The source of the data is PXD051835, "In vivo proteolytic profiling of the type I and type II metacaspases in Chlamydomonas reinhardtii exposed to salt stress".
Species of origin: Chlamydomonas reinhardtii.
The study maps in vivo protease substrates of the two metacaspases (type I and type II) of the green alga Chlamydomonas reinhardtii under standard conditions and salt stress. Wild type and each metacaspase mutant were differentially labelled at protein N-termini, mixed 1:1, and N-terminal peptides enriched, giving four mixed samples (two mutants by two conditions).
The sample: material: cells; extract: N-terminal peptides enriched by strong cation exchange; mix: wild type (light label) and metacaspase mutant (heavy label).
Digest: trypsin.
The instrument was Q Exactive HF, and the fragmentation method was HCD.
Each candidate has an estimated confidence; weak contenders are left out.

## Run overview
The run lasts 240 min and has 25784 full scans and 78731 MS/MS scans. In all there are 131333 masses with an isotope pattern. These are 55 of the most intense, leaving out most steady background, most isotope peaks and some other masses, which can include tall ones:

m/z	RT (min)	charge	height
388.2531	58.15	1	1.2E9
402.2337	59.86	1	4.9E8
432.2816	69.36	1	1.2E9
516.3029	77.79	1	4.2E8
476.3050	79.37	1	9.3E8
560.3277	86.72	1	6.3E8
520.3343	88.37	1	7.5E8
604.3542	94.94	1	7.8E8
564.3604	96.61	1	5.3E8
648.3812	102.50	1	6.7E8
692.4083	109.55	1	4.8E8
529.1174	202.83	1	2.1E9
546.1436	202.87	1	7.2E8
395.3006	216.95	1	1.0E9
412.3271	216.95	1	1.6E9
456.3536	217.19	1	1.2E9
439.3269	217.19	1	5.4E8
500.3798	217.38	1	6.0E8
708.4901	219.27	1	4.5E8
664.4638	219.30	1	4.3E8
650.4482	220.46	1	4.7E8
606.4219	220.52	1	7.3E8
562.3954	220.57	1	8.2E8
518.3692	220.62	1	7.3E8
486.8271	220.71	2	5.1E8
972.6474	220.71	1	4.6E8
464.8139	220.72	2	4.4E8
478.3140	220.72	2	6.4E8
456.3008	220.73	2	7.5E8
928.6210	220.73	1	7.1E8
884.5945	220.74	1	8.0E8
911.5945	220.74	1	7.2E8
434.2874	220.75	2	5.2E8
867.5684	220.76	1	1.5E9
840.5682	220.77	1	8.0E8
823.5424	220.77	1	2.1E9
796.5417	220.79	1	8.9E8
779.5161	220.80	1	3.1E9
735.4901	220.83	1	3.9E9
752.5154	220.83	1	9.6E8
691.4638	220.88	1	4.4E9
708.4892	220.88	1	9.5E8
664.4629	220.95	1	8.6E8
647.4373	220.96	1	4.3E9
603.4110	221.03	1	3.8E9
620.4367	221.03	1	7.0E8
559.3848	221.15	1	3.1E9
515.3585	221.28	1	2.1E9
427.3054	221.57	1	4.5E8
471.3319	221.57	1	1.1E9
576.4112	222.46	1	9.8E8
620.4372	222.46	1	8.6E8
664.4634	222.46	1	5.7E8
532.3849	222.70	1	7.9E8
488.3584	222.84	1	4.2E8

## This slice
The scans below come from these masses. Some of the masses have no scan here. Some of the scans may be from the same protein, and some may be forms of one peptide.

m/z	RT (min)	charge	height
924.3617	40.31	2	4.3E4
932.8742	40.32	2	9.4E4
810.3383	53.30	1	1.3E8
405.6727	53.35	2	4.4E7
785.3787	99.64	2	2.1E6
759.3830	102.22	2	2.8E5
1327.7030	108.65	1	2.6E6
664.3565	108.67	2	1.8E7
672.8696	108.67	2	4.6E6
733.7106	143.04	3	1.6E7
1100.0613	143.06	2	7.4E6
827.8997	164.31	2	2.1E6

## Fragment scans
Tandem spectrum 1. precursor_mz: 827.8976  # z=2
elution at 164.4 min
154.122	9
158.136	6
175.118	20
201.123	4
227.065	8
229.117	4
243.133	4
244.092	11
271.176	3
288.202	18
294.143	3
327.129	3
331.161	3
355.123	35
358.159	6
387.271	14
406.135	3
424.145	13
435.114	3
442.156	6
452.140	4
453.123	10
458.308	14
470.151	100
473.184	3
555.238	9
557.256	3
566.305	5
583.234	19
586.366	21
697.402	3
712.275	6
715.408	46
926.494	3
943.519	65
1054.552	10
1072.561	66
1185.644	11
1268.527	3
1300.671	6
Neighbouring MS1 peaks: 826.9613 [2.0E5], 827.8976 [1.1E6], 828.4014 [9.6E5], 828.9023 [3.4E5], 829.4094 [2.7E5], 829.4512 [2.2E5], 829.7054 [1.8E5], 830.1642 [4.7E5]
Likeliest peptide: (-17.03)-QDQDLEDIEQAVIR (99%)
Protein: Syntaxin 6 (CHLRE_06g290100v5, Q8S4W5)
Annotated peaks: 175.118 = y1, 201.123 = internal DL-CO, 227.065 = b2, 229.117 = internal DL, 243.133 = internal LE, 244.092 = internal DQ, 271.176 = y2-NH3, 288.202 = y2, 327.129 = a3, 355.123 = b3, 358.159 = internal DLE, 387.271 = y3, 442.156 = a4, 452.140 = b4-H2O, 453.123 = b4-NH3, 458.308 = y4, 470.151 = b4, 473.184 = internal DLED, 555.238 = a5, 583.234 = b5, 586.366 = y5, 697.402 = y6-H2O, 712.275 = b6, 715.408 = y6, 926.494 = y8-NH3, 943.519 = y8, 1054.552 = y9-H2O, 1072.561 = y9, 1185.644 = y10, 1268.527 = b11, 1300.671 = y11

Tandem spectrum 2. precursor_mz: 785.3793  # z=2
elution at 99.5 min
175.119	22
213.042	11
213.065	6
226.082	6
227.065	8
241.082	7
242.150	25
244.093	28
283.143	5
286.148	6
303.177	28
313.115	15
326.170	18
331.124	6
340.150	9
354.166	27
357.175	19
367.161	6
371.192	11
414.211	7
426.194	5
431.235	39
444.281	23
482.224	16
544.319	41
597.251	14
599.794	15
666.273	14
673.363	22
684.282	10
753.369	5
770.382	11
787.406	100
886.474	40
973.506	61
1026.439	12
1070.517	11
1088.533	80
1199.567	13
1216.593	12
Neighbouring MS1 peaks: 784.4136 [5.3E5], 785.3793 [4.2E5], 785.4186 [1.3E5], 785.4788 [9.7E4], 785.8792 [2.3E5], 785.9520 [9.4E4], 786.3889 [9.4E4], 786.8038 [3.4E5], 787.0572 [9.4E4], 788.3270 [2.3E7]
Likeliest peptide: (-17.03)-QEIQDSVNELQQR (99%)
Protein: Syntaxin 6 (CHLRE_06g290100v5, Q8S4W5)
Annotated peaks: 175.119 = y1, 241.082 = b2, 242.150 = internal IQ, 244.093 = internal QD, 286.148 = y2-NH3, 303.177 = y2, 313.115 = internal QDS-H2O, 326.170 = a3, 331.124 = internal QDS, 354.166 = b3, 357.175 = internal IQD, 371.192 = internal EIQ, 414.211 = y3-NH3, 431.235 = y3, 482.224 = b4, 544.319 = y4, 597.251 = b5, 599.794 = y10-H2O++, 666.273 = b6-H2O, 673.363 = y5, 684.282 = b6, 770.382 = y6-NH3, 787.406 = y6, 886.474 = y7, 973.506 = y8, 1026.439 = b9, 1070.517 = y9-H2O, 1088.533 = y9, 1199.567 = y10-NH3, 1216.593 = y10

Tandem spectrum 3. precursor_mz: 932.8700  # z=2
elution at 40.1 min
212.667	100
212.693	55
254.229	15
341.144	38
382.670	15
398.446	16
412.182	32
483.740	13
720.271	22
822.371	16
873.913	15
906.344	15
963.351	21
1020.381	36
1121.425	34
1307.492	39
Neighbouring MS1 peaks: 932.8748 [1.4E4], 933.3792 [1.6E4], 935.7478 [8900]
Likeliest peptide: QASAAEGETGGADDDGEER (90%)
Protein: Haem-binding uptake Tiki superfamily ChaN domain-containing protein (CHLRE_11g475750v5, A0A2K3D8C1)
Annotated peaks: 341.144 = b4-NH3, 412.182 = b5-NH3, 720.271 = y6, 906.344 = y8, 963.351 = y9, 1020.381 = y10, 1121.425 = y11, 1307.492 = y13

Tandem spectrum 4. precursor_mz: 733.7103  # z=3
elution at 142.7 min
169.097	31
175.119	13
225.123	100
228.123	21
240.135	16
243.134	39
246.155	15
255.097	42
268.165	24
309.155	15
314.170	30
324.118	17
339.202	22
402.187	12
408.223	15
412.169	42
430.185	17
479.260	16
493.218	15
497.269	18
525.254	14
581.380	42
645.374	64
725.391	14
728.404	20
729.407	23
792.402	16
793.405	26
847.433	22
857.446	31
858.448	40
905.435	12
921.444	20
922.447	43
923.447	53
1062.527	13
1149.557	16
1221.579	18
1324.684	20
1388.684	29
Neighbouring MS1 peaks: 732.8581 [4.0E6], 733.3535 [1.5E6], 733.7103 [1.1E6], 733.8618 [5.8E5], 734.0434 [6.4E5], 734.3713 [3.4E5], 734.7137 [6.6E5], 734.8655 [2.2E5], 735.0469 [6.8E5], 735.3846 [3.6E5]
Likeliest peptide: ATAAPAVASAPAASGSASDPLM(+15.99)LR (90%)
Protein: Uroporphyrinogen decarboxylase (CHLRE_11g467700v5, A8JC21)
Annotated peaks: 175.119 = y1, 581.380 = y5-CH4SO, 645.374 = y5, 847.433 = y7, 1062.527 = y10, 1149.557 = y11, 1324.684 = y14-CH4SO, 1388.684 = y14

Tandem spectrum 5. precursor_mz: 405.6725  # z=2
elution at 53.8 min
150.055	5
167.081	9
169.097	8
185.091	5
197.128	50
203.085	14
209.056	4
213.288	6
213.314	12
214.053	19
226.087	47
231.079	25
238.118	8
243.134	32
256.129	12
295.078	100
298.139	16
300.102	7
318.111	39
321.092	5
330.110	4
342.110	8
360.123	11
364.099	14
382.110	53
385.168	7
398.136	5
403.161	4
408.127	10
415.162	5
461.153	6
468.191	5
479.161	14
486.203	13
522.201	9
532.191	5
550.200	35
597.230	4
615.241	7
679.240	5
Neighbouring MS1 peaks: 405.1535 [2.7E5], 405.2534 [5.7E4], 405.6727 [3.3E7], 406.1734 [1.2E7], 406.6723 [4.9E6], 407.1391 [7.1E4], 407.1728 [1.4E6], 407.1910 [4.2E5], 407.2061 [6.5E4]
Likeliest peptide: M(+15.99)M(+15.99)SPAEI (99%)
Protein: Photosystem I reaction center subunit II, chloroplastic (psaD, Q39615)
Annotated peaks: 167.081 = internal SP-H2O, 169.097 = internal PA, 185.091 = internal SP, 231.079 = b2-CH4SO, 238.118 = internal SPA-H2O, 243.134 = y2-H2O, 256.129 = internal SPA, 295.078 = b2, 298.139 = internal PAE, 318.111 = b3-CH4SO, 364.099 = b3-H2O, 382.110 = b3, 385.168 = internal SPAE, 403.161 = internal M(+15.99)SPA, 415.162 = b4-CH4SO, 461.153 = b4-H2O, 479.161 = b4, 486.203 = b5-CH4SO, 522.201 = a5, 532.191 = b5-H2O, 550.200 = b5, 615.241 = b6-CH4SO, 679.240 = b6

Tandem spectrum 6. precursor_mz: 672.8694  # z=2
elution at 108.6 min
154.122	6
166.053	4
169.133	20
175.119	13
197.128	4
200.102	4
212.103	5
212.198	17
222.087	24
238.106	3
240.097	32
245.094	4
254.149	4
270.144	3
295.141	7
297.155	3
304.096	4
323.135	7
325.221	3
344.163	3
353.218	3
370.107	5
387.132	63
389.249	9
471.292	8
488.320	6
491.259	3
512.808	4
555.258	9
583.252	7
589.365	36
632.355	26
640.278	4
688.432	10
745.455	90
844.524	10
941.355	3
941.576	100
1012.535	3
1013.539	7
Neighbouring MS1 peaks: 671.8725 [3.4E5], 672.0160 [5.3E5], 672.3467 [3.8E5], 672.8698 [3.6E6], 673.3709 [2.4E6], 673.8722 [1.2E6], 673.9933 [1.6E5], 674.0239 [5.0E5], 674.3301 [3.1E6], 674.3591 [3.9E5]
Likeliest peptide: QQM(+15.99)PVGVTVTLR (99%)
Protein: Large ribosomal subunit protein uL5c (rpl5, Q8HTL1)
Annotated peaks: 169.133 = internal PV-CO, 175.119 = y1, 197.128 = internal PV, 240.097 = b2-NH3, 245.094 = internal M(+15.99)P, 254.149 = internal PVG, 344.163 = internal M(+15.99)PV, 353.218 = internal PVGV, 387.132 = b3-NH3, 389.249 = y3, 471.292 = y9++, 488.320 = y4, 583.252 = b5-NH3, 589.365 = y5, 640.278 = b6-NH3, 688.432 = y6, 745.455 = y7, 844.524 = y8, 941.576 = y9

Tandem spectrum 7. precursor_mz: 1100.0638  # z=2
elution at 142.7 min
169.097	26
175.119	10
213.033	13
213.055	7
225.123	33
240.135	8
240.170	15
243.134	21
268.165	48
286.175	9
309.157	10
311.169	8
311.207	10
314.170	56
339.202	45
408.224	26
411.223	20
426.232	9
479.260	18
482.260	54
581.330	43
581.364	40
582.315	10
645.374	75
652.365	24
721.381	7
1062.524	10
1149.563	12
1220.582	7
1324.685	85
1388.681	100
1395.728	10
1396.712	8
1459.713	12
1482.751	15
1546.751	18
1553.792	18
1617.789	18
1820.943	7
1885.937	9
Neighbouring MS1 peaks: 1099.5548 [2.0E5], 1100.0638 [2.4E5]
The same neutral mass as scan 4, in a different charge state and at about the same time. The peaks in common include that scan's y1, y5, y10, y11 and y14.
Likeliest peptide: ATAAPAVASAPAASGSASDPLM(+15.99)LR (90%)
Protein: Uroporphyrinogen decarboxylase (CHLRE_11g467700v5, A8JC21)
Annotated peaks: 175.119 = y1, 240.135 = internal AAP, 268.165 = internal PAV, 311.169 = internal AAPA, 339.202 = internal APAV, 426.232 = internal PAVAS, 645.374 = y5, 1062.524 = y10, 1149.563 = y11, 1220.582 = y12, 1324.685 = y14-CH4SO, 1388.681 = y14, 1395.728 = y15-CH4SO, 1459.713 = y15, 1482.751 = y16-CH4SO, 1546.751 = y16, 1553.792 = y17-CH4SO, 1617.789 = y17, 1820.943 = y20-CH4SO

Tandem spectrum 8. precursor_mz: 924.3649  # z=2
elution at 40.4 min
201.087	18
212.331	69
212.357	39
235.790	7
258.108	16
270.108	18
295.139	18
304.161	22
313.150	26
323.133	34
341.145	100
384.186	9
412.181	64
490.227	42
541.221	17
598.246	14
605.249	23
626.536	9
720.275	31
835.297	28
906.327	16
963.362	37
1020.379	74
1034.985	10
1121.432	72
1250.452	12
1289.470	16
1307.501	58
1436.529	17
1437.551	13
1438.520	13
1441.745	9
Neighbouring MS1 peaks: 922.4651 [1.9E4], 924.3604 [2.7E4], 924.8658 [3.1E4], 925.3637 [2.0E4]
Compared with scan 3, this peptide measures about 17.01 Da lighter. Recurring here: scan 3's y6, y8, y9, y10, y11 and y13.
Likeliest peptide: (-17.03)-QASAAEGETGGADDDGEER (99%)
Protein: Haem-binding uptake Tiki superfamily ChaN domain-containing protein (CHLRE_11g475750v5, A0A2K3D8C1)
Annotated peaks: 201.087 = internal AE, 258.108 = internal AEG, 270.108 = b3, 304.161 = y2, 313.150 = a4, 323.133 = b4-H2O, 341.145 = b4, 384.186 = a5, 412.181 = b5, 490.227 = y4, 541.221 = b6, 598.246 = b7, 605.249 = y5, 720.275 = y6, 835.297 = y7, 906.327 = y8, 963.362 = y9, 1020.379 = y10, 1121.432 = y11, 1289.470 = y13-H2O, 1307.501 = y13, 1436.529 = y14

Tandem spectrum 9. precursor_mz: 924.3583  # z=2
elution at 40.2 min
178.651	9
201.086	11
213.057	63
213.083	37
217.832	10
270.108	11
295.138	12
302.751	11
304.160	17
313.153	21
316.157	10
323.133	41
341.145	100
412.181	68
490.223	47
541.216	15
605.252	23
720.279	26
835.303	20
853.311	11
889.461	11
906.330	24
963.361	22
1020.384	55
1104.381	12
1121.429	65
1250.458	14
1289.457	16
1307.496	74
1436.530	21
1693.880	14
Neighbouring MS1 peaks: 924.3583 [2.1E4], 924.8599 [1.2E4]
Same precursor as scan 8 and at about the same time. Shared peaks include that scan's y6, y7, y8, y9, y10, y11, y13 and y14.
Likeliest peptide: (-17.03)-QASAAEGETGGADDDGEER (99%)
Protein: Haem-binding uptake Tiki superfamily ChaN domain-containing protein (CHLRE_11g475750v5, A0A2K3D8C1)
Annotated peaks: 201.086 = internal AE, 270.108 = b3, 304.160 = y2, 323.133 = b4-H2O, 341.145 = b4, 412.181 = b5, 490.223 = y4, 541.216 = b6, 605.252 = y5, 720.279 = y6, 835.303 = y7, 906.330 = y8, 963.361 = y9, 1020.384 = y10, 1121.429 = y11, 1250.458 = y12, 1307.496 = y13, 1436.530 = y14

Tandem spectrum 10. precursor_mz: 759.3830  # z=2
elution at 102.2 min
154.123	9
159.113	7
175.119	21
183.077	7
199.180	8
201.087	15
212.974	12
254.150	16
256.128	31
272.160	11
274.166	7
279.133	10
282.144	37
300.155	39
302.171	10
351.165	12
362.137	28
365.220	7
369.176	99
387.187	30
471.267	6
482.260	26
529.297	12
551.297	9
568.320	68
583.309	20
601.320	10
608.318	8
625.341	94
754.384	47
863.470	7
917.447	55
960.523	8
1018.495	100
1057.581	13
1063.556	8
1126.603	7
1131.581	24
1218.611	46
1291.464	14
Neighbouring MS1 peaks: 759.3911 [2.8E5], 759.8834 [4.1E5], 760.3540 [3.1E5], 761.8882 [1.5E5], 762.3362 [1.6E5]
Likeliest peptide: (+42.01)-ASVSITYEGPPAQR (99%)
Protein: TUG ubiquitin-like domain-containing protein (CHLRE_10g443650v5, A0A2K3DAN0)
Annotated peaks: 175.119 = y1, 183.077 = b2-H2O, 201.087 = b2, 272.160 = a3, 282.144 = b3-H2O, 300.155 = b3, 302.171 = internal SIT, 369.176 = b4-H2O, 387.187 = b4, 471.267 = y4, 482.260 = b5-H2O, 551.297 = y5-NH3, 568.320 = y5, 583.309 = b6-H2O, 601.320 = b6, 608.318 = y6-NH3, 625.341 = y6, 754.384 = y7, 917.447 = y8, 1018.495 = y9, 1131.581 = y10, 1218.611 = y11

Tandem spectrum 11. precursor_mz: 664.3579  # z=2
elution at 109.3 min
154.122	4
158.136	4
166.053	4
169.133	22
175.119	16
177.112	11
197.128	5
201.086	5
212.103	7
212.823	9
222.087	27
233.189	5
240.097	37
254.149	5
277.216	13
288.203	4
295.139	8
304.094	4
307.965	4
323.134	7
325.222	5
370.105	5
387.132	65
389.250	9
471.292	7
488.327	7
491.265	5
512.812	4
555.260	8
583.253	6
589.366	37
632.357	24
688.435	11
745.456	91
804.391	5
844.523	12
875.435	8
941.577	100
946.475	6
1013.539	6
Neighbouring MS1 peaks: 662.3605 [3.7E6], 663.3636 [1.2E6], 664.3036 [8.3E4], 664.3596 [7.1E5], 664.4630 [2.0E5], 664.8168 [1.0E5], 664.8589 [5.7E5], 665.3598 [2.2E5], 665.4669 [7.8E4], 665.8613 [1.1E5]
Relative to scan 6, this peptide measures about 17.02 Da lighter. Shared peaks include that scan's y1, y3, y5, y6, y7, y8, y9 and y9++.
Likeliest peptide: (-17.03)-QQM(+15.99)PVGVTVTLR (99%)
Protein: Large ribosomal subunit protein uL5c (rpl5, Q8HTL1)
Annotated peaks: 169.133 = internal PV-CO, 175.119 = y1, 197.128 = internal PV, 212.103 = a2, 222.087 = b2-H2O, 240.097 = b2, 254.149 = internal PVG, 288.203 = y2, 323.134 = b3-CH4SO, 370.105 = b3-NH3, 387.132 = b3, 389.250 = y3, 471.292 = y9++, 555.260 = a5, 583.253 = b5, 589.366 = y5, 632.357 = prec-CH4SO++, 688.435 = y6, 745.456 = y7, 844.523 = y8, 941.577 = y9

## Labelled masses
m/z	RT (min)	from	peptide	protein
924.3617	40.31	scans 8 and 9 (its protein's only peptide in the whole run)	(-17.03)-QASAAEGETGGADDDGEER	Haem-binding uptake Tiki superfamily ChaN domain-containing protein (A0A2K3D8C1) (rests on one peptide)
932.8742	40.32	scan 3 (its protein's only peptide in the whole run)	QASAAEGETGGADDDGEER	Haem-binding uptake Tiki superfamily ChaN domain-containing protein (A0A2K3D8C1) (rests on one peptide)
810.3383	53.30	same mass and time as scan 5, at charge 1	M(+15.99)M(+15.99)SPAEI	psaD
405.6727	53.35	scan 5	M(+15.99)M(+15.99)SPAEI	psaD
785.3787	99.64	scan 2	(-17.03)-QEIQDSVNELQQR	Syntaxin 6 (Q8S4W5)
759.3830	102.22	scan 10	(+42.01)-ASVSITYEGPPAQR	TUG ubiquitin-like domain-containing protein (A0A2K3DAN0)
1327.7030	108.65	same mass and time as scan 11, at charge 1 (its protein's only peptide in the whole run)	(-17.03)-QQM(+15.99)PVGVTVTLR	rpl5 (rests on one peptide)
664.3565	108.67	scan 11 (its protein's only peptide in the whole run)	(-17.03)-QQM(+15.99)PVGVTVTLR	rpl5 (rests on one peptide)
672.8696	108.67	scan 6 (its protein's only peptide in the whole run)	QQM(+15.99)PVGVTVTLR	rpl5 (rests on one peptide)
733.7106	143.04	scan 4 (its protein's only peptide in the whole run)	ATAAPAVASAPAASGSASDPLM(+15.99)LR	Uroporphyrinogen decarboxylase (A8JC21) (rests on one peptide)
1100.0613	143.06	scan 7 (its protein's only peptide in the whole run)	ATAAPAVASAPAASGSASDPLM(+15.99)LR	Uroporphyrinogen decarboxylase (A8JC21) (rests on one peptide)
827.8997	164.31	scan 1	(-17.03)-QDQDLEDIEQAVIR	Syntaxin 6 (Q8S4W5)

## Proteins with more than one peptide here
- Scans 1 and 2: 2 peptides of Syntaxin 6 (CHLRE_06g290100v5, Q8S4W5). These scans cover residues 12-24 and 140-153 of its 225 residues.